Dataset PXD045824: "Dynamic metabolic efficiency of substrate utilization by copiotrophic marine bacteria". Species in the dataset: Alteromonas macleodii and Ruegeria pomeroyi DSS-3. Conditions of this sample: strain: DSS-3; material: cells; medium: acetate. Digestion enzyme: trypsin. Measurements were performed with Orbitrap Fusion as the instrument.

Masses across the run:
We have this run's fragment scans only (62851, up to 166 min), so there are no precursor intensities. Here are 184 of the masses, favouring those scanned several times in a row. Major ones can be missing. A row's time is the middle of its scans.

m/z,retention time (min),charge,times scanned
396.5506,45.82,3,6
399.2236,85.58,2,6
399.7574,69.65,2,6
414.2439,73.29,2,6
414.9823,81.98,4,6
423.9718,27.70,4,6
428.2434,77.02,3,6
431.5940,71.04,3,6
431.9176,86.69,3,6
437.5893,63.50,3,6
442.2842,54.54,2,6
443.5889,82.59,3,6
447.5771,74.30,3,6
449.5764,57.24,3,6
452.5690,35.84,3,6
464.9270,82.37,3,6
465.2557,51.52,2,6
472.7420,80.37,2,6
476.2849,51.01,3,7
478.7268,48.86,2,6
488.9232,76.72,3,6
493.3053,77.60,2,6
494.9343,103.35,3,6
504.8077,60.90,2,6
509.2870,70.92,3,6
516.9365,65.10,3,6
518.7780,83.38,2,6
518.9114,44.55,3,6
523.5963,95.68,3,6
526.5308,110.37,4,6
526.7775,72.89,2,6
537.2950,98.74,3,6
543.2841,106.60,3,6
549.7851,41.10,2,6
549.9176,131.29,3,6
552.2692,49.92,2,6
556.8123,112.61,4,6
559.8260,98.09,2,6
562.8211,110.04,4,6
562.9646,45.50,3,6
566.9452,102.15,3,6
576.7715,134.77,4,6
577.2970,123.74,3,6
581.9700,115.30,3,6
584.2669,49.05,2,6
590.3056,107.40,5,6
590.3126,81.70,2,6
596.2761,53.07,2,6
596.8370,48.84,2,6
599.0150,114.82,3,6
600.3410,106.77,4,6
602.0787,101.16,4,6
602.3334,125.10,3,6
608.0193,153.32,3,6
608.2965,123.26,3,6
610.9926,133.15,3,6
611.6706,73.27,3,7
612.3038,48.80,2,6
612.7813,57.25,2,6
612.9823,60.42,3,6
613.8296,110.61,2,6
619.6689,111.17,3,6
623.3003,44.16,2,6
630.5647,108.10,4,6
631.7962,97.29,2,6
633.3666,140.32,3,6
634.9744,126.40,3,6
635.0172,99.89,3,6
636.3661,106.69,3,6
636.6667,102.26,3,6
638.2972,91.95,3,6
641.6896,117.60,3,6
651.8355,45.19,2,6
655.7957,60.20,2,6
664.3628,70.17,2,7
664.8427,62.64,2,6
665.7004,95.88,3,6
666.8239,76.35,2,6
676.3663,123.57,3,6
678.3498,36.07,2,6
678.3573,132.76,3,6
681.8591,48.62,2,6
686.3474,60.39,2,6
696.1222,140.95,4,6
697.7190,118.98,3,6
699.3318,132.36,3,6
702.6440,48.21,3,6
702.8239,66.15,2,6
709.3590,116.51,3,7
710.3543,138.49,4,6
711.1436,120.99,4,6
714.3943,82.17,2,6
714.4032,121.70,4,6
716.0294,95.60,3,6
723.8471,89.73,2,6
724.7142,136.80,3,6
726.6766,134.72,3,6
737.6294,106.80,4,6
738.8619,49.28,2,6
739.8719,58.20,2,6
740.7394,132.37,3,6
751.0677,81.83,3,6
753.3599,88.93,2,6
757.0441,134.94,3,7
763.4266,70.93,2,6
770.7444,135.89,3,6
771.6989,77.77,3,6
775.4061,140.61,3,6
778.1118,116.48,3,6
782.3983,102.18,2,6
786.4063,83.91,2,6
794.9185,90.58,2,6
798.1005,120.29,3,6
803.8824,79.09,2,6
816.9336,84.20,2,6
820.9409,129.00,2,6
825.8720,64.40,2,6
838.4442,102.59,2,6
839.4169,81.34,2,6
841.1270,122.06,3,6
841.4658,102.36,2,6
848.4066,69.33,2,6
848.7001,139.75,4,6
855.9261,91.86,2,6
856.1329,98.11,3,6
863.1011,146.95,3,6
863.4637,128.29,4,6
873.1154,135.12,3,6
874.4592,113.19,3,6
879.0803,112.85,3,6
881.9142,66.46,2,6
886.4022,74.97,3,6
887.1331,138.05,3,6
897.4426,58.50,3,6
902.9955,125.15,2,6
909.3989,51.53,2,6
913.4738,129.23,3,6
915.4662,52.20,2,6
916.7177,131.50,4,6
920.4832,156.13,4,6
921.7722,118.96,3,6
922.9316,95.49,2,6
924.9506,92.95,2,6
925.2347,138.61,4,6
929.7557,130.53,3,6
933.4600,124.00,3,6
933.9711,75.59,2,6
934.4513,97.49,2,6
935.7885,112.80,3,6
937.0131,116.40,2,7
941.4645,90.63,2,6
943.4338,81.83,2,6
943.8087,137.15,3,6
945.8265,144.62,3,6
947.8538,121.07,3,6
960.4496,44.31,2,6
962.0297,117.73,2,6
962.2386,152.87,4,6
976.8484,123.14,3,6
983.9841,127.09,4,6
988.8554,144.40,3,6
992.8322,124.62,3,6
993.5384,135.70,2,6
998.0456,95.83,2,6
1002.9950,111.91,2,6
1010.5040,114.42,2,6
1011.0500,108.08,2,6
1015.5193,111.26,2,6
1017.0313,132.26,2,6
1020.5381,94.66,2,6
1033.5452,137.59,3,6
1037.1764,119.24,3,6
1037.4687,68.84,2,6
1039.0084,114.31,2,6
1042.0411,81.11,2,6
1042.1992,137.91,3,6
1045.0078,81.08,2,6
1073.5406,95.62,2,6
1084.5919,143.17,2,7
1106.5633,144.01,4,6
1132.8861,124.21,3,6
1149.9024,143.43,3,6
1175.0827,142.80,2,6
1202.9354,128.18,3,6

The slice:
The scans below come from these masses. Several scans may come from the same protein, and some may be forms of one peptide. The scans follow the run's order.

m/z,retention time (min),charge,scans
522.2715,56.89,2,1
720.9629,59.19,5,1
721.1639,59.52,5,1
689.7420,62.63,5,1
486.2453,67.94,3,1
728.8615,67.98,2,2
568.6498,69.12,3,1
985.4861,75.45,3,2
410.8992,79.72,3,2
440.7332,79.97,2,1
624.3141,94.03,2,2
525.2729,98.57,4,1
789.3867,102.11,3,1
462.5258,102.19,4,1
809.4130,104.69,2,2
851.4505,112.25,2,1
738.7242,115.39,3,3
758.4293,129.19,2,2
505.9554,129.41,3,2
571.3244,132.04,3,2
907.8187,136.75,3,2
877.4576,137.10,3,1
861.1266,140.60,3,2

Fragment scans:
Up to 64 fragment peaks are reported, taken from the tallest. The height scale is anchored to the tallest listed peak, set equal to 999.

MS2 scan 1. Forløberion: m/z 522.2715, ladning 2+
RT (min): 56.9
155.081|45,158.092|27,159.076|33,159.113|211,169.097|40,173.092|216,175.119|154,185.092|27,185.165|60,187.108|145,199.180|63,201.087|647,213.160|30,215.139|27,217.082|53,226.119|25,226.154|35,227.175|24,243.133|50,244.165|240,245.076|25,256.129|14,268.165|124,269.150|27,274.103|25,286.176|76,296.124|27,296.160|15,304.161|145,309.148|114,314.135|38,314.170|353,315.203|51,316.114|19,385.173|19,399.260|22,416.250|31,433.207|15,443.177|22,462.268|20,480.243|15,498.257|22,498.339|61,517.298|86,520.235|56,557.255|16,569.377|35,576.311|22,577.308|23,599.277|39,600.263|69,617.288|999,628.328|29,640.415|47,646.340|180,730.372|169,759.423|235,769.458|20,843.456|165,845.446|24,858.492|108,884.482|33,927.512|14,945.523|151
Fragment annotation: 175.119 -> y1 +R, 304.161 -> y2 +E, 433.207 -> y3 +E, 520.235 -> y4 +S, 617.288 -> y5 +P, 309.148 -> y5++, 730.372 -> y6 +L, 843.456 -> y7 +L, 201.087 -> b2 +AE, 314.170 -> b3 +L, 158.092 -> y1-NH3, 599.277 -> y5-H2O, 600.263 -> y5-NH3, 296.160 -> b3-H2O, 173.092 -> a2, 286.176 -> a3, 185.092 -> PS internal, 199.180 -> LL-CO internal, 215.139 -> EL-CO internal, 217.082 -> SE internal, 227.175 -> LL internal, 243.133 -> EL internal, 296.124 -> PSE-H2O internal, 314.135 -> PSE internal, 443.177 -> PSEE internal
Peptide matches:
1. AELLPSEER	99%
Looks chimeric with: VSVLETTAPK (2+, m/z 522.80): 187.108 -> b2, 244.165 -> y2, 315.203 -> y3, 399.260 -> b4, 416.250 -> y4, 517.298 -> y5, 646.340 -> y6, 759.423 -> y7, 858.492 -> y8, 945.523 -> y9

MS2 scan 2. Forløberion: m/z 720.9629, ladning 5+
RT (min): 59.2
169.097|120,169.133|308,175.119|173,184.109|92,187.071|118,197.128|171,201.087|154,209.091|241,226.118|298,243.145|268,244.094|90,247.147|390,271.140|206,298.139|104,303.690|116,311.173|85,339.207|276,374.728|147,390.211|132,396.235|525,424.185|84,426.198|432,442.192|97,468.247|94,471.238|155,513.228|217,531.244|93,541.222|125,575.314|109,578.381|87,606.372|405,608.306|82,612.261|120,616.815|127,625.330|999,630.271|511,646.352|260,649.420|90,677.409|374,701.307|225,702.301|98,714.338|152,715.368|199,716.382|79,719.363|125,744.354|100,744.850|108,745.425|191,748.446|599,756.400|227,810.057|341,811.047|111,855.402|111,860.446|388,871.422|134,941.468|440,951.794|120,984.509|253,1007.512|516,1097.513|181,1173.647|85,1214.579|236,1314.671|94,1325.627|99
Fragment annotation: 715.368 -> y6, 941.468 -> y8 +PE, 471.238 -> y8++, 1325.627 -> y12, 855.402 -> y16++, 1214.579 -> y23++, 810.057 -> y23+++, 951.794 -> y27+++, 396.235 -> b4, 247.147 -> b5++ +P, 606.372 -> b6 +I, 303.690 -> b6++, 677.409 -> b7 +A, 339.207 -> b7++, 748.446 -> b8 +A, 374.728 -> b8++, 1173.647 -> b12, 243.145 -> y4-H2O++, 578.381 -> a6, 298.139 -> AEP internal, 311.173 -> PVN internal, 424.185 -> NDPP internal, 426.198 -> PVND internal
Peptide matches:
1. RAPAPIAAPVNDPPMHGAKPADTPSAEPEPDREAK	90%

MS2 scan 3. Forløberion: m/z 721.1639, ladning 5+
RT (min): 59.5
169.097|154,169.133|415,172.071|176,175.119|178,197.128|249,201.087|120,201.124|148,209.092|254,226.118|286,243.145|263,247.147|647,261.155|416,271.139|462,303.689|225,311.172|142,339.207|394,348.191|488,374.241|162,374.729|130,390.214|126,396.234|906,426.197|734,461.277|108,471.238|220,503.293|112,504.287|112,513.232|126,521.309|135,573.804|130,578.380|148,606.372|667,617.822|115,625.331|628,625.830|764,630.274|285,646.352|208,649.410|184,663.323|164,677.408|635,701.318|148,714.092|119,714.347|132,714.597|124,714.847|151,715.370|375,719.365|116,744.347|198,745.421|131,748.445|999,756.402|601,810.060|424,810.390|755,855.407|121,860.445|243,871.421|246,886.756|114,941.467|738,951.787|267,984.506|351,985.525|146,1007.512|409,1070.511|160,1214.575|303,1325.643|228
Fragment annotation: 503.293 -> y4, 715.370 -> y6 +PD, 941.467 -> y8 +PE, 471.238 -> y8++, 1070.511 -> y9 +E, 1325.643 -> y12 +PSA, 663.323 -> y12++, 855.407 -> y16++, 1214.575 -> y23++, 810.060 -> y23+++, 951.787 -> y27+++, 396.234 -> b4, 247.147 -> b5++ +P, 606.372 -> b6 +I, 303.689 -> b6++, 677.408 -> b7 +A, 339.207 -> b7++, 748.445 -> b8 +A, 374.729 -> b8++, 201.124 -> y2-NH3, 243.145 -> y4-H2O++, 578.380 -> a6, 649.410 -> a7, 169.097 -> AP internal, 169.133 -> PV-CO internal, 197.128 -> PV internal, 201.087 -> AE internal, 311.172 -> PVN internal, 426.197 -> PVND internal, 521.309 -> PAPIAA internal, 810.390 -> y23+++ 13C
Peptide matches:
1. RAPAPIAAPVNDPPMHGAKPADTPSAEPEPDREAK with an M+1 precursor	85%
2. something unlisted	15%

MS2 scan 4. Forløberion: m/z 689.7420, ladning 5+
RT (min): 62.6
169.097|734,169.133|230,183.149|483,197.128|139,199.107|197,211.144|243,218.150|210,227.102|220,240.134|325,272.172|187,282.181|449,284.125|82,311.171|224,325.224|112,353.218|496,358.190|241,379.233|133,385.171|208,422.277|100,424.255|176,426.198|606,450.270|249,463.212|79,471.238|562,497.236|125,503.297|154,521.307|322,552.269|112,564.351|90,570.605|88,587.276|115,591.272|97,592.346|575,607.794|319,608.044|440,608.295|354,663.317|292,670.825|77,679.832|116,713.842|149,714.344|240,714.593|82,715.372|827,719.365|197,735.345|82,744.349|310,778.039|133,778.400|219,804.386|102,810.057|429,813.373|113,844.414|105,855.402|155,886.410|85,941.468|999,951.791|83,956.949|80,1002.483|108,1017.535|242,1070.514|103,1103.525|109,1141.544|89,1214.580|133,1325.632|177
Relative to scan 2, the neutral mass is about 156.10 Da lighter. The peaks in common include scan 2's y6, y8, y8++, y12, y16++, y23++, y23+++ and y27+++. Moved by the same mass: that scan's b4 to 240.134 (b3 here), b6 to 450.270 (b5 here), b7 to 521.307 (b6 here), b8 to 592.346 (b7 here), b12 to 1017.535 (b11 here).
Fragment annotation: 218.150 -> y2 +AK, 503.297 -> y4 +RE, 715.372 -> y6 +PD, 358.190 -> y6++, 844.414 -> y7 +E, 941.468 -> y8 +P, 471.238 -> y8++, 1070.514 -> y9 +E, 1141.544 -> y10 +A, 1325.632 -> y12 +PS, 663.317 -> y12++, 713.842 -> y13++ +T, 855.402 -> y16++ +PAD, 570.605 -> y16+++, 1214.580 -> y23++, 810.057 -> y23+++, 886.410 -> y25+++ +ND, 951.791 -> y27+++ +PV, 169.097 -> b2 +AP, 240.134 -> b3 +A, 450.270 -> b5 +PI, 521.307 -> b6 +A, 592.346 -> b7 +A, 1017.535 -> b11, 422.277 -> a5, 564.351 -> a7, 169.133 -> PV-CO internal, 183.149 -> PI-CO internal, 197.128 -> PV internal, 199.107 -> TP internal, 211.144 -> PI internal, 227.102 -> EP internal, 282.181 -> API internal, 284.125 -> PAD internal, 311.171 -> PVN internal, 353.218 -> APIA internal, 379.233 -> PAPI internal, 385.171 -> PADT internal, 426.198 -> PVND internal, 463.212 -> PPMH internal, 591.272 -> PPMHGA internal, 714.344 -> y13++ 13C
Peptide matches:
1. APAPIAAPVNDPPMHGAKPADTPSAEPEPDREAK	99%

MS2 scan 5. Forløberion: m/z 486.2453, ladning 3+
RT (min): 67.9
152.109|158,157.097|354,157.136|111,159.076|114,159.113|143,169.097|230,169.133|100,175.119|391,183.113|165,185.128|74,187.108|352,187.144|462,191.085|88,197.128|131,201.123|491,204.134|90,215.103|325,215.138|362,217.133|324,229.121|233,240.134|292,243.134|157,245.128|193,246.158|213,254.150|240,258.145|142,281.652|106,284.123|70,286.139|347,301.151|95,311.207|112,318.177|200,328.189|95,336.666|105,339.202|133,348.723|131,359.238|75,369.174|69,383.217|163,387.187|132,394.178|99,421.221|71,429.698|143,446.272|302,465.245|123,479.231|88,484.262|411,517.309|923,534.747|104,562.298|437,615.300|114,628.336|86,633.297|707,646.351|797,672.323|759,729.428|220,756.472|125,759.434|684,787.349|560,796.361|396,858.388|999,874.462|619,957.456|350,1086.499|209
Fragment annotation: 175.119 -> y1 +R, 246.158 -> y2 +A, 383.217 -> y3 +H, 484.262 -> y4 +T, 615.300 -> y5 +M, 672.323 -> y6 +G, 336.666 -> y6++, 787.349 -> y7 +D, 394.178 -> y7++, 858.388 -> y8 +A, 429.698 -> y8++, 957.456 -> y9 +V, 479.231 -> y9++, 1086.499 -> y10 +E, 215.138 -> b2 +LT, 534.747 -> y10-H2O++, 197.128 -> b2-H2O, 254.150 -> b3-H2O, 187.144 -> a2, 240.134 -> TGV-H2O internal, 258.145 -> TGV internal, 286.139 -> GVE internal, 387.187 -> TGVE internal
Peptide matches:
1. LTGVEVADGMTHAR	99%

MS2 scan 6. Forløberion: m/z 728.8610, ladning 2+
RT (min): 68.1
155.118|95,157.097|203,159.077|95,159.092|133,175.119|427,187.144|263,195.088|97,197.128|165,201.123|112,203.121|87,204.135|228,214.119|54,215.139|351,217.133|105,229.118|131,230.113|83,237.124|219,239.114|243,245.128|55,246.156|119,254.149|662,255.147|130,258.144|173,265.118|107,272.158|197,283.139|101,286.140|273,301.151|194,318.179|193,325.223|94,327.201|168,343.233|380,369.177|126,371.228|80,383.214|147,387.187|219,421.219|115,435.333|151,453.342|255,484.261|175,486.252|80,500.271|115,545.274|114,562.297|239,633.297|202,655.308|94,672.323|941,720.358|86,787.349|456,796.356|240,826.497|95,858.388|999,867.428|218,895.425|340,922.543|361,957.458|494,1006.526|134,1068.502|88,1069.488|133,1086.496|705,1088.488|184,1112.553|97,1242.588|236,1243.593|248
Same neutral mass as scan 5, in a different charge state and at about the same time. The peaks in common include that scan's y2, y3, y4, y6, y7, y8, y9 and y10.
Fragment annotation: 175.119 -> y1 +R, 246.156 -> y2 +A, 383.214 -> y3 +H, 484.261 -> y4 +T, 672.323 -> y6 +GM, 787.349 -> y7 +D, 858.388 -> y8 +A, 957.458 -> y9 +V, 1086.496 -> y10 +E, 1242.588 -> y12 +GV, 215.139 -> b2 +LT, 272.158 -> b3 +G, 371.228 -> b4 +V, 500.271 -> b5 +E, 197.128 -> b2-H2O, 254.149 -> b3-H2O, 187.144 -> a2, 343.233 -> a4, 157.097 -> GV internal, 159.077 -> TG internal, 201.123 -> VE-CO internal, 229.118 -> VE internal, 239.114 -> TH internal, 258.144 -> TGV internal, 286.140 -> GVE internal, 387.187 -> TGVE internal, 1243.593 -> y12 13C
Peptide matches:
1. LTGVEVADGMTHAR	99%

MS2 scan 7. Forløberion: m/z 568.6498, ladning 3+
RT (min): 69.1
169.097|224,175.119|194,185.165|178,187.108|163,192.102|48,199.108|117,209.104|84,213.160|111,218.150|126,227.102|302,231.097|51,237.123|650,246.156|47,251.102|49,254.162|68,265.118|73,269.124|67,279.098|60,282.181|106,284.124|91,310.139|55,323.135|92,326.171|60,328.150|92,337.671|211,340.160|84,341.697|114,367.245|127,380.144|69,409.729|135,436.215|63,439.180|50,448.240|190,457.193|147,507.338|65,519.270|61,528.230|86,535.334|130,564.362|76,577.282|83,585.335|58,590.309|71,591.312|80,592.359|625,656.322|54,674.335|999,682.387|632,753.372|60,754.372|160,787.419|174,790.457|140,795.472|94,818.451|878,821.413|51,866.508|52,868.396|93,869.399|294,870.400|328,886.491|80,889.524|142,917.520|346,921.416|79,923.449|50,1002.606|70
Fragment annotation: 218.150 -> y2 +AK, 448.240 -> y4 +TE, 577.282 -> y5 +E, 674.335 -> y6 +P, 337.671 -> y6++, 787.419 -> y7 +L, 886.491 -> y8 +V, 254.162 -> b2 +RP, 367.245 -> b3 +L, 535.334 -> b5 +PA, 592.359 -> b6 +G, 818.451 -> b8 +PE, 409.729 -> b8++, 917.520 -> b9 +V, 656.322 -> y6-H2O, 175.119 -> b3-H2O++, 507.338 -> a5, 564.362 -> a6, 790.457 -> a8, 889.524 -> a9, 169.097 -> PA internal, 185.165 -> VL-CO internal, 199.108 -> PE-CO internal, 213.160 -> VL internal, 227.102 -> PE internal, 231.097 -> ET internal, 282.181 -> LPA internal, 284.124 -> GPE internal, 310.139 -> PET-H2O internal, 326.171 -> PEV internal, 328.150 -> PET internal, 457.193 -> PETE internal, 528.230 -> PETEA internal
Peptide matches:
1. RPLPAGPEVLPETEAK	99%

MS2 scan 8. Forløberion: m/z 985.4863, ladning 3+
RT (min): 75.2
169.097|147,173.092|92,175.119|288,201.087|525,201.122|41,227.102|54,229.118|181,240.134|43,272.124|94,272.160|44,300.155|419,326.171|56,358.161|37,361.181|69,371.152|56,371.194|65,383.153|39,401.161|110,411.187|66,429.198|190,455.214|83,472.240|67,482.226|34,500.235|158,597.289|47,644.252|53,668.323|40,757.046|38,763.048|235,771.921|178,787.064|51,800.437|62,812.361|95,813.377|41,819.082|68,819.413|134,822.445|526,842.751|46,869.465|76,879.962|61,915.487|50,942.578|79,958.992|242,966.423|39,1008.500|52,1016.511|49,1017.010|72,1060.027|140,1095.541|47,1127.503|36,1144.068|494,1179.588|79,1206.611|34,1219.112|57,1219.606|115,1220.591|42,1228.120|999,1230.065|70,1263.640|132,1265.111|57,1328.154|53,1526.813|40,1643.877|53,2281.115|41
Fragment annotation: 175.119 -> y1 +R, 361.181 -> y3 +AD, 1008.500 -> y10, 771.921 -> y15++, 1643.877 -> y16 +T, 822.445 -> y16++, 879.962 -> y17++ +D, 915.487 -> y18++ +A, 958.992 -> y19++ +S, 1016.511 -> y20++ +D, 1060.027 -> y21++ +S, 1095.541 -> y22++ +A, 1144.068 -> y23++ +P, 1179.588 -> y24++ +A, 1228.120 -> y25++ +P, 1263.640 -> y26++ +A, 1328.154 -> y27++ +E, 201.087 -> b2 +AE, 300.155 -> b3 +V, 429.198 -> b4 +E, 500.235 -> b5 +A, 597.289 -> b6 +P, 668.323 -> b7 +A, 1219.112 -> y25-H2O++, 1219.606 -> y25-NH3++, 411.187 -> b4-H2O, 482.226 -> b5-H2O, 173.092 -> a2, 272.160 -> a3, 472.240 -> a5, 169.097 -> AP internal, 201.122 -> EV-CO internal, 229.118 -> EV internal, 240.134 -> APA internal, 272.124 -> AEA internal, 358.161 -> EVE internal, 1017.010 -> y20++ 13C
Peptide matches:
1. AEVEAPAPASDSADTPPLARPVPGPAEADR	99%

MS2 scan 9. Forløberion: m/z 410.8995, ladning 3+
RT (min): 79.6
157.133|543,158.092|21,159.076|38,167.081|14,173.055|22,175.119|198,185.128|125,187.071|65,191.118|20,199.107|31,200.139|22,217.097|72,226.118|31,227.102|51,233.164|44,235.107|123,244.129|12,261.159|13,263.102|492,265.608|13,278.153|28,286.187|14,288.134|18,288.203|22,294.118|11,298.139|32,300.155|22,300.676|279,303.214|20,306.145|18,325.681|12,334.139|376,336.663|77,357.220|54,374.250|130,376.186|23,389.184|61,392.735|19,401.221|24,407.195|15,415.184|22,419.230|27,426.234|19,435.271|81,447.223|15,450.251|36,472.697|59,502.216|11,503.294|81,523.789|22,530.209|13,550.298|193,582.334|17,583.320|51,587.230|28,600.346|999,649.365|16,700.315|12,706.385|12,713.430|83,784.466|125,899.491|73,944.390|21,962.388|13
Fragment annotation: 175.119 -> y1 +R, 303.214 -> y2 +K, 374.250 -> y3 +A, 503.294 -> y4 +E, 600.346 -> y5 +P, 300.676 -> y5++, 713.430 -> y6 +L, 357.220 -> y6++, 784.466 -> y7 +A, 392.735 -> y7++, 899.491 -> y8 +D, 450.251 -> y8++, 523.789 -> y9++ +F, 185.128 -> b2 +AL, 447.223 -> b4 +FD, 158.092 -> y1-NH3, 286.187 -> y2-NH3, 582.334 -> y5-H2O, 583.320 -> y5-NH3, 157.133 -> a2, 419.230 -> a4, 159.076 -> DA-CO internal, 187.071 -> DA internal, 199.107 -> PE-CO internal, 200.139 -> AK internal, 227.102 -> PE internal, 233.164 -> LF-CO internal, 235.107 -> FD-CO internal, 261.159 -> LF internal, 263.102 -> FD internal, 298.139 -> PEA internal, 300.155 -> DAL internal, 334.139 -> FDA internal, 376.186 -> LFD internal, 426.234 -> PEAK internal
Peptide matches:
1. ALFDALPEAKR	99%

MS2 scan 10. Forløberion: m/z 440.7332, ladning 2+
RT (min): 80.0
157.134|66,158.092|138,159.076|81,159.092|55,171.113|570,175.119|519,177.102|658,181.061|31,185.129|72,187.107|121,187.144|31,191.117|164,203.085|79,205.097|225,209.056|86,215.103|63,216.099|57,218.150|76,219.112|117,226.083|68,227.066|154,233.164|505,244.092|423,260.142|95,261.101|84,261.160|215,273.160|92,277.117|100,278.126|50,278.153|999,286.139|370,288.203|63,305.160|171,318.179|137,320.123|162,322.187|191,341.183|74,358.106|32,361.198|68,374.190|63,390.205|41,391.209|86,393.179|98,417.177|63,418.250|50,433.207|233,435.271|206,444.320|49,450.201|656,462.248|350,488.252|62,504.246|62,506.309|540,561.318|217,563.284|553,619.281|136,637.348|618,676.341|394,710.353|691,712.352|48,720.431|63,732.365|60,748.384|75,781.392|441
Fragment annotation: 278.153 -> y2 +MK, 393.179 -> y3 +D, 450.201 -> y4 +G, 563.284 -> y5 +L, 710.353 -> y6 +F, 781.392 -> y7 +A, 171.113 -> b2 +VA, 318.179 -> b3 +F, 260.142 -> y2-H2O, 286.139 -> LGD internal, 417.177 -> LGDM internal, 433.207 -> FLGD internal
Peptide matches:
1. VAFLGDMK	99%

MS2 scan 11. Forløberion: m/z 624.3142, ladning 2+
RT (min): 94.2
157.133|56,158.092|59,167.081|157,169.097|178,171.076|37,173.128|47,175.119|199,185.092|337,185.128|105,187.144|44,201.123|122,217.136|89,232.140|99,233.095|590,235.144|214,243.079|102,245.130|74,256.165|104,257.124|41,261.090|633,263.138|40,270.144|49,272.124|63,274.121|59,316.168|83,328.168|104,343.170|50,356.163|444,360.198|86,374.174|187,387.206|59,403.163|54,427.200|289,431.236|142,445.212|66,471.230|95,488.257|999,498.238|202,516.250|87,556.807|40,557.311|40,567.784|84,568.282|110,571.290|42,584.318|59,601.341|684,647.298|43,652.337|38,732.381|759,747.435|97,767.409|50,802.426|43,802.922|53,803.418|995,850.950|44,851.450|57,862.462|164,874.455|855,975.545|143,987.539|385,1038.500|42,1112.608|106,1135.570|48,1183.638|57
Fragment annotation: 175.119 -> y1 +R, 232.140 -> y2 +G, 360.198 -> y3 +Q, 431.236 -> y4 +A, 488.257 -> y5 +G, 601.341 -> y6 +L, 732.381 -> y7 +M, 803.418 -> y8 +A, 874.455 -> y9 +A, 987.539 -> y10 +L, 261.090 -> b2 +EM, 374.174 -> b3 +L, 445.212 -> b4 +A, 516.250 -> b5 +A, 158.092 -> y1-NH3, 343.170 -> y3-NH3, 471.230 -> y5-NH3, 584.318 -> y6-NH3, 243.079 -> b2-H2O, 356.163 -> b3-H2O, 427.200 -> b4-H2O, 498.238 -> b5-H2O, 233.095 -> a2, 157.133 -> LA-CO internal, 185.128 -> LA internal, 217.136 -> ML-CO internal, 245.130 -> ML internal, 256.165 -> LAA internal, 257.124 -> GAQ internal, 274.121 -> AAM internal, 316.168 -> MLA internal, 387.206 -> MLAA internal
Peptide matches:
1. EMLAAMLGAQGR	99%

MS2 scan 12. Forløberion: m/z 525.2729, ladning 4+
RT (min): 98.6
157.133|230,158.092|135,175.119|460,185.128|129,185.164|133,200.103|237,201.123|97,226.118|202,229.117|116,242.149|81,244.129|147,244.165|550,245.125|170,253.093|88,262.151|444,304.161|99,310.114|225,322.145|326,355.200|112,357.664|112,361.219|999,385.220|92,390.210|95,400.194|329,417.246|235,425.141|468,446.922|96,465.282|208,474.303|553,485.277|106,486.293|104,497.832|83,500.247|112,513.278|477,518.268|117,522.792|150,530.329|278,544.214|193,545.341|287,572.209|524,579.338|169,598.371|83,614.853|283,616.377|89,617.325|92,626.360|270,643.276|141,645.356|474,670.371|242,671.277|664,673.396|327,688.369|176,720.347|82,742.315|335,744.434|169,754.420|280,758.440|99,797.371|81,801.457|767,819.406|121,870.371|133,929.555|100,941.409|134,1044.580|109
Fragment annotation: 175.119 -> y1 +R, 262.151 -> y2 +S, 361.219 -> y3 +V, 474.303 -> y4 +L, 545.341 -> y5 +A, 616.377 -> y6 +A, 673.396 -> y7 +G, 744.434 -> y8 +A, 801.457 -> y9 +G, 929.555 -> y10 +K, 465.282 -> y10++, 1044.580 -> y11 +D, 522.792 -> y11++, 579.338 -> y12++ +L, 614.853 -> y13++ +A, 310.114 -> b3 +DGH, 425.141 -> b4 +D, 572.209 -> b5 +F, 671.277 -> b6 +V, 742.315 -> b7 +A, 870.371 -> b8 +Q, 941.409 -> b9 +A, 158.092 -> y1-NH3, 245.125 -> y2-NH3, 598.371 -> y6-H2O, 670.371 -> y14-NH3++, 544.214 -> a5, 157.133 -> AL-CO internal, 185.128 -> AL internal, 200.103 -> AQ internal, 201.123 -> LD-CO internal, 229.117 -> LD internal, 244.129 -> DK internal, 253.093 -> HD internal
Peptide matches:
1. DGHDFVAQALDKGAGAALVSR	99%
Looks chimeric with: RNEILQMAMLEPK (3+, m/z 524.95): 244.165 -> y2, 400.194 -> b3, 486.293 -> y4, 513.278 -> b4, 626.360 -> b5, 688.369 -> y6, 754.420 -> b6, 819.406 -> y7

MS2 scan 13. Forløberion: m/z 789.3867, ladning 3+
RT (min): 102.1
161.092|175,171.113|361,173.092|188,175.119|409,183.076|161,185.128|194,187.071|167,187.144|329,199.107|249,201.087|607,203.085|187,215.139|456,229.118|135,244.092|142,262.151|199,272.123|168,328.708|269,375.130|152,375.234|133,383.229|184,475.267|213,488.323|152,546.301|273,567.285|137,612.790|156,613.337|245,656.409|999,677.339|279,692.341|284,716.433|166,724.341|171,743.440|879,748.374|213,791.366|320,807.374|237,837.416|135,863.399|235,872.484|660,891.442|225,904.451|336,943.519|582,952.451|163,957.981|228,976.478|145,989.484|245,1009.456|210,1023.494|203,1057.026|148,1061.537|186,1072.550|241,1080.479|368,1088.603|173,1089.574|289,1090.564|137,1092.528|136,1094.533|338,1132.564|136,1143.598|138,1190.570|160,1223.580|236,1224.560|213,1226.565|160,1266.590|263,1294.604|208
Fragment annotation: 175.119 -> y1 +R, 262.151 -> y2 +S, 375.234 -> y3 +L, 488.323 -> y4 +L, 656.409 -> y6 +PA, 328.708 -> y6++, 743.440 -> y7 +S, 872.484 -> y8 +E, 943.519 -> y9 +A, 1072.550 -> y10 +E, 1143.598 -> y11 +A, 375.130 -> b3 +MNE, 724.341 -> b6 +VLH, 837.416 -> b7 +L, 952.451 -> b8 +D, 1023.494 -> b9 +A, 1094.533 -> b10 +A, 1223.580 -> b11 +E, 1294.604 -> b12 +A, 272.123 -> AAE internal
Peptide matches:
1. MNEVLHLDAAEAEAESPALLSR	90%

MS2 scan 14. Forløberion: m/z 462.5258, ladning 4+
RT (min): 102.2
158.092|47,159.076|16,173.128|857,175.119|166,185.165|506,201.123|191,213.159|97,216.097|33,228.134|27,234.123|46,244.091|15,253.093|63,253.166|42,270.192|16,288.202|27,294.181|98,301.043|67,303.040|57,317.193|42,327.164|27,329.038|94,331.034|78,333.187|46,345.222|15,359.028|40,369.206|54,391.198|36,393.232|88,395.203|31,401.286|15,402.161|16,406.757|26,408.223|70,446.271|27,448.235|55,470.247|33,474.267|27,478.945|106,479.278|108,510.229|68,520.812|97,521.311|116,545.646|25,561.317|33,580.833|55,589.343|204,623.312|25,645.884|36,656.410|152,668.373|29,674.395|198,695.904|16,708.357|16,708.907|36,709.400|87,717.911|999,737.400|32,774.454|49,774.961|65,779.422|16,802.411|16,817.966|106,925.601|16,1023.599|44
Fragment annotation: 175.119 -> y1 +R, 333.187 -> y3 +GT, 446.271 -> y4 +L, 656.410 -> y6 +PL, 406.757 -> y7++ +R, 925.601 -> y8 +L, 520.812 -> y9++ +D, 589.343 -> y10++ +H, 393.232 -> y10+++, 645.884 -> y11++ +I, 674.395 -> y12++ +G, 717.911 -> y13++ +S, 478.945 -> y13+++, 774.454 -> y14++ +I, 817.966 -> y15++ +S, 545.646 -> y15+++, 213.159 -> b2 +VI, 158.092 -> y1-NH3, 1023.599 -> y9-NH3, 580.833 -> y10-NH3++, 708.907 -> y13-H2O++, 709.400 -> y13-NH3++, 185.165 -> a2, 159.076 -> GT internal, 173.128 -> IS-CO internal, 201.123 -> IS internal, 253.093 -> HD internal, 270.192 -> LR internal, 395.203 -> SGIH internal, 479.278 -> y13+++ 13C, 521.311 -> y9++ 13C, 774.961 -> y14++ 13C
Peptide matches:
1. VISISGIHDLRPLLGTR	99%

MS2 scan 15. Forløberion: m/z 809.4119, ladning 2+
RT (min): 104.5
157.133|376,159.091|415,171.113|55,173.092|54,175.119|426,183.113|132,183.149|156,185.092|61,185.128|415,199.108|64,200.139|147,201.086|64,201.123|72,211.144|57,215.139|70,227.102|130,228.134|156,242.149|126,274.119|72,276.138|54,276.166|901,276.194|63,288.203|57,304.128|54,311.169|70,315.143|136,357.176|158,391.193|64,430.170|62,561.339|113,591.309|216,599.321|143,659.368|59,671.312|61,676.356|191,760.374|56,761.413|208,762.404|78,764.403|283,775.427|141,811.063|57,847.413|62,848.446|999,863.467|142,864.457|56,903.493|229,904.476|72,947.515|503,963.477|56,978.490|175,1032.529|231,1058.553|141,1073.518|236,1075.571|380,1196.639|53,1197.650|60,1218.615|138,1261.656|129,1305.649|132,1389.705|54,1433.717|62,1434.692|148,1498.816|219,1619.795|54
Fragment annotation: 175.119 -> y1 +R, 276.166 -> y2 +T, 391.193 -> y3 +D, 591.309 -> y5 +SI, 761.413 -> y7 +GI, 848.446 -> y8 +S, 947.515 -> y9 +V, 1075.571 -> y10 +Q, 1261.656 -> y11 +W, 185.128 -> b2 +AL, 242.149 -> b3 +G, 357.176 -> b4 +D, 671.312 -> b6 +WQ, 1058.553 -> y10-NH3, 157.133 -> a2, 171.113 -> LG internal, 183.113 -> IS-H2O internal, 200.139 -> QV-CO internal, 201.123 -> IS internal, 228.134 -> QV internal, 315.143 -> WQ internal, 430.170 -> DWQ internal, 159.091 -> immonium W
Peptide matches:
1. ALGDWQVSGISIDTR	99%

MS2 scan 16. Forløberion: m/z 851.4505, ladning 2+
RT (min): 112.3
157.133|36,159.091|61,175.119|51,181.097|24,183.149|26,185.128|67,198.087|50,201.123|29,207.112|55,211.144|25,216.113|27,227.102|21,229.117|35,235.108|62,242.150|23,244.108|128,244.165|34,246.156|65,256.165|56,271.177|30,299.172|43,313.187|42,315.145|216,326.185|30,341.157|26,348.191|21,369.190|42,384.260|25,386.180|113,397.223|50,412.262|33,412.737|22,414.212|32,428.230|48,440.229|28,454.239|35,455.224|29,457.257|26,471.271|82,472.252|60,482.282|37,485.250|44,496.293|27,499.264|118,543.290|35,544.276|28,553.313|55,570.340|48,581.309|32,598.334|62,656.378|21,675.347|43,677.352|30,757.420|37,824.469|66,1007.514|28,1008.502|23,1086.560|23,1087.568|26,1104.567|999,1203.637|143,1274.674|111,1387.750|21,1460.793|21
Fragment annotation: 175.119 -> y1 +R, 246.156 -> y2 +A, 472.252 -> y4 +PE, 543.290 -> y5 +A, 656.378 -> y6 +L, 757.420 -> y7 +T, 1007.514 -> y9 +SY, 1104.567 -> y10 +P, 1203.637 -> y11 +V, 1274.674 -> y12 +A, 1387.750 -> y13 +L, 244.108 -> b2 +GW, 315.145 -> b3 +A, 428.230 -> b4 +L, 499.264 -> b5 +A, 598.334 -> b6 +V, 454.239 -> y4-H2O, 455.224 -> y4-NH3, 1086.560 -> y10-H2O, 544.276 -> y10-NH3++, 216.113 -> a2, 471.271 -> a5, 570.340 -> a6, 157.133 -> AL-CO internal, 185.128 -> AL internal, 227.102 -> PE internal, 256.165 -> ALA internal, 159.091 -> immonium W, 1087.568 -> y10-H2O 13C
Peptide matches:
1. GWALAVPSYTLAPEAR	99%

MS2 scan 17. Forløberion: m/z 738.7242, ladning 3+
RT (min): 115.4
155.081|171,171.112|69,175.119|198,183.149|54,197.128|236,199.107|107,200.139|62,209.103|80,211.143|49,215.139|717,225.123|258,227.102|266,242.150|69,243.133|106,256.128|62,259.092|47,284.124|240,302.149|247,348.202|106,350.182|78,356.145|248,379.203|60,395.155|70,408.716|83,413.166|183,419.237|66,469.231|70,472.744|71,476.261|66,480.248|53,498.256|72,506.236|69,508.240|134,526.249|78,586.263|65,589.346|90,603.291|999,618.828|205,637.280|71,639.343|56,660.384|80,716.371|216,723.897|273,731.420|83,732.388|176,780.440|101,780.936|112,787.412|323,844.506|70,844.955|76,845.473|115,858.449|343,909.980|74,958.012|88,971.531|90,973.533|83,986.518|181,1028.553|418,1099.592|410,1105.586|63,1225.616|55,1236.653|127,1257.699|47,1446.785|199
Fragment annotation: 175.119 -> y1 +R, 506.236 -> y4 +AME, 603.291 -> y5 +P, 302.149 -> y5++, 716.371 -> y6 +L, 787.412 -> y7 +A, 858.449 -> y8 +A, 971.531 -> y9 +L, 1028.553 -> y10 +G, 1099.592 -> y11 +A, 1236.653 -> y12 +H, 618.828 -> y12++, 1446.785 -> y14 +PL, 723.897 -> y14++, 780.440 -> y15++ +L, 844.955 -> y16++ +E, 958.012 -> y18++ +PE, 986.518 -> y19++ +G, 243.133 -> b2 +EL, 526.249 -> b5 +GPE, 586.263 -> y5-NH3, 350.182 -> y6-NH3++, 225.123 -> b2-H2O, 508.240 -> b5-H2O, 637.280 -> b6-H2O, 1225.616 -> b12-H2O, 215.139 -> a2, 498.256 -> a5, 155.081 -> GP internal, 171.112 -> LG internal, 183.149 -> LP-CO internal, 199.107 -> PE-CO internal, 209.103 -> HA internal, 211.143 -> LP internal, 227.102 -> PE internal, 242.150 -> AGL internal, 259.092 -> EE internal, 284.124 -> GPE internal, 348.202 -> PLH internal, 356.145 -> PEE internal, 413.166 -> GPEE internal, 419.237 -> PLHA internal, 469.231 -> PEEL internal, 476.261 -> PLHAG internal, 589.346 -> PLHAGL internal, 780.936 -> y15++ 13C
Peptide matches:
1. ELGPEELPLHAGLAALPAMER	99%

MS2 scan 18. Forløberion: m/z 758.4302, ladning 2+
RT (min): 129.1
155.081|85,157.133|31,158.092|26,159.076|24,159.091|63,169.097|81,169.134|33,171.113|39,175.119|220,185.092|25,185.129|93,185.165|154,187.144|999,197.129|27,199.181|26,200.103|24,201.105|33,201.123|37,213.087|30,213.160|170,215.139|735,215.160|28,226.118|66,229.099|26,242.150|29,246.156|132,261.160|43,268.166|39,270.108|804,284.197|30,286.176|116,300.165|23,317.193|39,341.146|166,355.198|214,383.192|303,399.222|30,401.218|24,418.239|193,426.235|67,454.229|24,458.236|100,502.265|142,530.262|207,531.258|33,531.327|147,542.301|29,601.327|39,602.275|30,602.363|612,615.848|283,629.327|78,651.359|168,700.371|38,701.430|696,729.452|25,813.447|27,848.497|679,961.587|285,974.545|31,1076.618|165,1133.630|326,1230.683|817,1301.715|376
Fragment annotation: 175.119 -> y1 +R, 246.156 -> y2 +A, 317.193 -> y3 +A, 418.239 -> y4 +T, 531.327 -> y5 +L, 602.363 -> y6 +A, 701.430 -> y7 +V, 848.497 -> y8 +F, 961.587 -> y9 +L, 1076.618 -> y10 +D, 1133.630 -> y11 +G, 1230.683 -> y12 +P, 615.848 -> y12++, 1301.715 -> y13 +A, 651.359 -> y13++, 215.139 -> b2 +TI, 286.176 -> b3 +A, 158.092 -> y1-NH3, 300.165 -> y3-NH3, 401.218 -> y4-NH3, 197.129 -> b2-H2O, 268.166 -> b3-H2O, 187.144 -> a2, 155.081 -> PG internal, 157.133 -> IA-CO internal, 169.097 -> AP internal, 171.113 -> VA internal, 185.129 -> IA internal, 226.118 -> APG internal, 261.160 -> LF internal, 270.108 -> PGD internal, 284.197 -> VAL internal, 341.146 -> APGD internal, 383.192 -> PGDL internal, 530.262 -> PGDLF internal, 629.327 -> PGDLFV internal
Peptide matches:
1. TIAPGDLFVALTAAR	99%

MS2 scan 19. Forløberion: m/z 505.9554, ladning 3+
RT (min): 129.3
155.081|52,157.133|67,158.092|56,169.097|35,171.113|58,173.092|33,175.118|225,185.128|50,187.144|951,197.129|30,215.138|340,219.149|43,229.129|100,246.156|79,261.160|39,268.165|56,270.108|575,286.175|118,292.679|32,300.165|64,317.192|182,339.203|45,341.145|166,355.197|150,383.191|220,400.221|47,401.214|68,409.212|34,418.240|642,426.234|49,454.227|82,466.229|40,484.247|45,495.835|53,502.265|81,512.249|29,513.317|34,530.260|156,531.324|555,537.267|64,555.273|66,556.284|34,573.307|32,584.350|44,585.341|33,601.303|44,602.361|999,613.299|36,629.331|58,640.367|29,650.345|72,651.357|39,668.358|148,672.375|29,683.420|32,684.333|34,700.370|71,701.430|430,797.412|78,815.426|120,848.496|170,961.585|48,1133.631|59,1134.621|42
Same neutral mass as scan 18, at another charge and at about the same time. The peaks in common include scan 18's y4, y5, y6, y7, y8, y9, y11 and y13++.
Fragment annotation: 175.118 -> y1 +R, 246.156 -> y2 +A, 317.192 -> y3 +A, 418.240 -> y4 +T, 531.324 -> y5 +L, 602.361 -> y6 +A, 701.430 -> y7 +V, 848.496 -> y8 +F, 961.585 -> y9 +L, 1133.631 -> y11 +GD, 651.357 -> y13++ +AP, 215.138 -> b2 +TI, 286.175 -> b3 +A, 555.273 -> b6 +PGD, 668.358 -> b7 +L, 815.426 -> b8 +F, 158.092 -> y1-NH3, 229.129 -> y2-NH3, 300.165 -> y3-NH3, 401.214 -> y4-NH3, 513.317 -> y5-H2O, 584.350 -> y6-H2O, 292.679 -> y6-H2O++, 683.420 -> y7-H2O, 197.129 -> b2-H2O, 268.165 -> b3-H2O, 537.267 -> b6-H2O, 650.345 -> b7-H2O, 797.412 -> b8-H2O, 187.144 -> a2, 640.367 -> a7, 155.081 -> PG internal, 157.133 -> IA-CO internal, 169.097 -> AP internal, 171.113 -> VA internal, 173.092 -> TA internal, 185.128 -> IA internal, 261.160 -> LF internal, 270.108 -> PGD internal, 339.203 -> IAPG internal, 341.145 -> APGD internal, 383.191 -> PGDL internal, 530.260 -> PGDLF internal, 629.331 -> PGDLFV internal
Peptide matches:
1. TIAPGDLFVALTAAR	99%

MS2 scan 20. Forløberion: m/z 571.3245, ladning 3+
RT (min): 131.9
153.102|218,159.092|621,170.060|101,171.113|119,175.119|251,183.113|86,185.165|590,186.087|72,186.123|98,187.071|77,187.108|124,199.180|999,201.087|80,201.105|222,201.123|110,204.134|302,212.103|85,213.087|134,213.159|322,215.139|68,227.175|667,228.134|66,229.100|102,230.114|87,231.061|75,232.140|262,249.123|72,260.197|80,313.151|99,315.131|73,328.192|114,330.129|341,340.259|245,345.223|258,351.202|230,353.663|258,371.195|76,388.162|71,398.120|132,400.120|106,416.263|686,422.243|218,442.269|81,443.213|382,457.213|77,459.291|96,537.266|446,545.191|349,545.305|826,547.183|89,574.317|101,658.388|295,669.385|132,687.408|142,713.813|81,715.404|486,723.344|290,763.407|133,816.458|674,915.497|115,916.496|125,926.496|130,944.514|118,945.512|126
Fragment annotation: 175.119 -> y1 +R, 232.140 -> y2 +G, 345.223 -> y3 +L, 416.263 -> y4 +A, 545.305 -> y5 +E, 658.388 -> y6 +L, 715.404 -> y7 +G, 816.458 -> y8 +T, 944.514 -> y9 +Q, 227.175 -> b2 +LL, 340.259 -> b3 +L, 669.385 -> b6 +VDD, 926.496 -> y9-H2O, 199.180 -> a2, 171.113 -> GL internal, 185.165 -> LV-CO internal, 201.087 -> EA internal, 212.103 -> QT-H2O internal, 213.159 -> LV internal, 228.134 -> VQ internal, 230.114 -> QT internal, 231.061 -> DD internal, 330.129 -> VDD internal, 371.195 -> GLEA internal, 443.213 -> LVDD internal, 945.512 -> y9 13C
Peptide matches:
1. LLLVDDVQTGLEALGR	99%

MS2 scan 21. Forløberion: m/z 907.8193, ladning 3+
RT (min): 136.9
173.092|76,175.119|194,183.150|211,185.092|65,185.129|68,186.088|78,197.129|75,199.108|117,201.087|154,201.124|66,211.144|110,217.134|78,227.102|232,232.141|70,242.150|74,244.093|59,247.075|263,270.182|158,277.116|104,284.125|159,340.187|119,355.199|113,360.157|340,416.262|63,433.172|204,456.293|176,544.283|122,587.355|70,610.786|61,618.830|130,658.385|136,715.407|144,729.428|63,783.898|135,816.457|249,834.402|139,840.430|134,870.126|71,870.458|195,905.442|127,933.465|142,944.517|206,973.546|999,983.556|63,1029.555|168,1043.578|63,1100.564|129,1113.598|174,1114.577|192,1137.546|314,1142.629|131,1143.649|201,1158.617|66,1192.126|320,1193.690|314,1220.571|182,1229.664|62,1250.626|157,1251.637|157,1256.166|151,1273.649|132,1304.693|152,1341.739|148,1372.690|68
Compared with scan 20, the neutral mass is about 1009.48 Da heavier. The peaks in common include that scan's y1, y2, y4, y6, y7, y8 and y9.
Fragment annotation: 175.119 -> y1 +R, 232.141 -> y2 +G, 416.262 -> y4 +AL, 658.385 -> y6 +LE, 715.407 -> y7 +G, 816.457 -> y8 +T, 944.517 -> y9 +Q, 1043.578 -> y10 +V, 1158.617 -> y11 +D, 1273.649 -> y12 +D, 1372.690 -> y13 +V, 1113.598 -> y21++, 1256.166 -> y24++ +EGV, 1304.693 -> y25++ +P, 870.126 -> y25+++, 211.144 -> b2 +IP, 340.187 -> b3 +E, 618.830 -> b12++, 183.150 -> a2, 242.150 -> ALG internal, 284.125 -> PEG internal, 870.458 -> y25+++ 13C
Peptide matches:
1. IPEGVGEDGRLLLVDDVQTGLEALGR	99%

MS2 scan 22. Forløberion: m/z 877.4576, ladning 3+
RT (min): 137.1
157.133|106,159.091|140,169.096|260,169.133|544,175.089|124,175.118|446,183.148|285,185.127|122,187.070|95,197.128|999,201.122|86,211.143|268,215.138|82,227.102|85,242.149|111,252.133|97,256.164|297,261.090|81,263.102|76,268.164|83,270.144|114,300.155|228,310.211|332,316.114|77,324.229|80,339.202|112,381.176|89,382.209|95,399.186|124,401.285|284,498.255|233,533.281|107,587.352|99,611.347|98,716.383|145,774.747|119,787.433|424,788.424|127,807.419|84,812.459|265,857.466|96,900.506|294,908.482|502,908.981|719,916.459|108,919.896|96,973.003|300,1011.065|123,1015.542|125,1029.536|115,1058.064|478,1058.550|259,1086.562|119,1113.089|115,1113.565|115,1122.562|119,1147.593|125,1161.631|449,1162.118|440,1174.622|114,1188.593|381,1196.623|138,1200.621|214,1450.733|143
Fragment annotation: 175.118 -> y1 +R, 401.285 -> y3 +IL, 587.352 -> y5 +AD, 716.383 -> y6 +E, 787.433 -> y7 +A, 900.506 -> y8 +I, 1015.542 -> y9 +D, 1086.562 -> y10 +A, 1200.621 -> y11 +N, 973.003 -> y19++, 1029.536 -> y20++ +L, 1058.064 -> y21++ +G, 1122.562 -> y22++ +E, 256.164 -> b3 +AAI, 1113.565 -> y22-H2O++, 300.155 -> EGL internal, 316.114 -> EAD internal, 382.209 -> PGGVA internal
Peptide matches:
1. AAIMEGLEPGGVAVLNADIAEADILR and a sodium ion in place of a proton (+21.982 Da), position not fixed by the fragments	90%

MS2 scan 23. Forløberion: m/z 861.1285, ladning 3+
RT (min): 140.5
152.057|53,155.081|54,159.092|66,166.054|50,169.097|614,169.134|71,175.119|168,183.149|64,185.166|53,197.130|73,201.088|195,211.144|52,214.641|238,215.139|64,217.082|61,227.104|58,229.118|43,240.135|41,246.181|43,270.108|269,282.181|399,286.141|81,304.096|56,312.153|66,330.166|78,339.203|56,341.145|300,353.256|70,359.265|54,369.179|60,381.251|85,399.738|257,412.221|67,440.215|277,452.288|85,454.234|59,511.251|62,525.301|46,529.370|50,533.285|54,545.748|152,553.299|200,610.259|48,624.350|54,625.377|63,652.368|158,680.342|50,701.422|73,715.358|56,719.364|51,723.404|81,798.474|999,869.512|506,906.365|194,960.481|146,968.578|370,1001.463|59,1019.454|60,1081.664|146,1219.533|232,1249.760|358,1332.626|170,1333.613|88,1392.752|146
Fragment annotation: 246.181 -> y2 +VK, 359.265 -> y3 +L, 529.370 -> y5 +AV, 701.422 -> y7 +GD, 798.474 -> y8 +P, 399.738 -> y8++, 869.512 -> y9 +A, 968.578 -> y10 +V, 1081.664 -> y11 +L, 1249.760 -> y13 +PA, 625.377 -> y13++, 906.365 -> b8, 1019.454 -> b9 +L, 1219.533 -> b11 +AE, 1332.626 -> b12 +L, 155.081 -> PG internal, 169.097 -> PA internal, 183.149 -> LP-CO internal, 201.088 -> AE internal, 211.144 -> LP internal, 270.108 -> PGD internal, 282.181 -> LPA internal, 286.141 -> DAV internal, 341.145 -> APGD internal, 381.251 -> PALV internal, 440.215 -> PGDAV internal, 452.288 -> PALVA internal, 553.299 -> PGDAVL internal, 159.092 -> immonium W
Peptide matches:
1. WTETGAEMLAELPALVAPGDAVLVK	90%

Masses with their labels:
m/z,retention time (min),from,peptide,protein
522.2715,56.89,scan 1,AELLPSEER,DUF4177 domain-containing protein (Q5LPK0)
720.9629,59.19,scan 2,RAPAPIAAPVNDPPMHGAKPADTPSAEPEPDREAK,DUF4177 domain-containing protein (Q5LPK0)
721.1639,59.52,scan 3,RAPAPIAAPVNDPPMHGAKPADTPSAEPEPDREAK with an M+1 precursor,DUF4177 domain-containing protein (Q5LPK0)
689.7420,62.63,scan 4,APAPIAAPVNDPPMHGAKPADTPSAEPEPDREAK,DUF4177 domain-containing protein (Q5LPK0)
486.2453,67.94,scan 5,LTGVEVADGMTHAR,murF
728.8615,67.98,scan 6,LTGVEVADGMTHAR,murF
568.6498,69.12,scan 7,RPLPAGPEVLPETEAK,DUF4177 domain-containing protein (Q5LPK0)
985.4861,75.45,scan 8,AEVEAPAPASDSADTPPLARPVPGPAEADR,DUF4177 domain-containing protein (Q5LPK0)
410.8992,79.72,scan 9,ALFDALPEAKR,murF
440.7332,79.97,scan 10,VAFLGDMK,murF
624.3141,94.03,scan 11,EMLAAMLGAQGR,murF
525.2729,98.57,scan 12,DGHDFVAQALDKGAGAALVSR,murF
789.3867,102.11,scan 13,MNEVLHLDAAEAEAESPALLSR,Alpha/beta hydrolase fold-3 domain-containing protein (Q5LKH3)
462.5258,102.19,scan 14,VISISGIHDLRPLLGTR,Alpha/beta hydrolase fold-3 domain-containing protein (Q5LKH3)
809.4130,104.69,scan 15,ALGDWQVSGISIDTR,murF
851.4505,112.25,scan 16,GWALAVPSYTLAPEAR,Alpha/beta hydrolase fold-3 domain-containing protein (Q5LKH3)
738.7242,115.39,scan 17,ELGPEELPLHAGLAALPAMER,murF
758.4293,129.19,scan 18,TIAPGDLFVALTAAR,murF
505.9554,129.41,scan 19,TIAPGDLFVALTAAR,murF
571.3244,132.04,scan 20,LLLVDDVQTGLEALGR,murF
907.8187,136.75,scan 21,IPEGVGEDGRLLLVDDVQTGLEALGR,murF
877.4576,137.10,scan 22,"AAIMEGLEPGGVAVLNADIAEADILR and a sodium ion in place of a proton (+21.982 Da), position not fixed by the fragments",murF
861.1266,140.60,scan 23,WTETGAEMLAELPALVAPGDAVLVK,murF

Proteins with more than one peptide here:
- Scans 1, 2, 3, 4, 7 and 8: 5 peptides of DUF4177 domain-containing protein (SPO2848, Q5LPK0). These scans cover residues 65-73 and 91-171 of its 175 residues.
- Scans 5, 6, 9, 10, 11, 12, 15, 17, 18, 19, 20, 21, 22 and 23: 12 peptides of UDP-N-acetylmuramoyl-tripeptide--D-alanyl-D-alanine ligase (murF, Q5LU75). These scans cover residues 17-93, 117-128, 204-229, 249-262, 358-386, 399-409 and 412-436 of its 464 residues.
- Scans 13, 14 and 16: 3 peptides of Alpha/beta hydrolase fold-3 domain-containing protein (SPOA0408, Q5LKH3). These scans cover residues 91-106 and 158-196 of its 258 residues.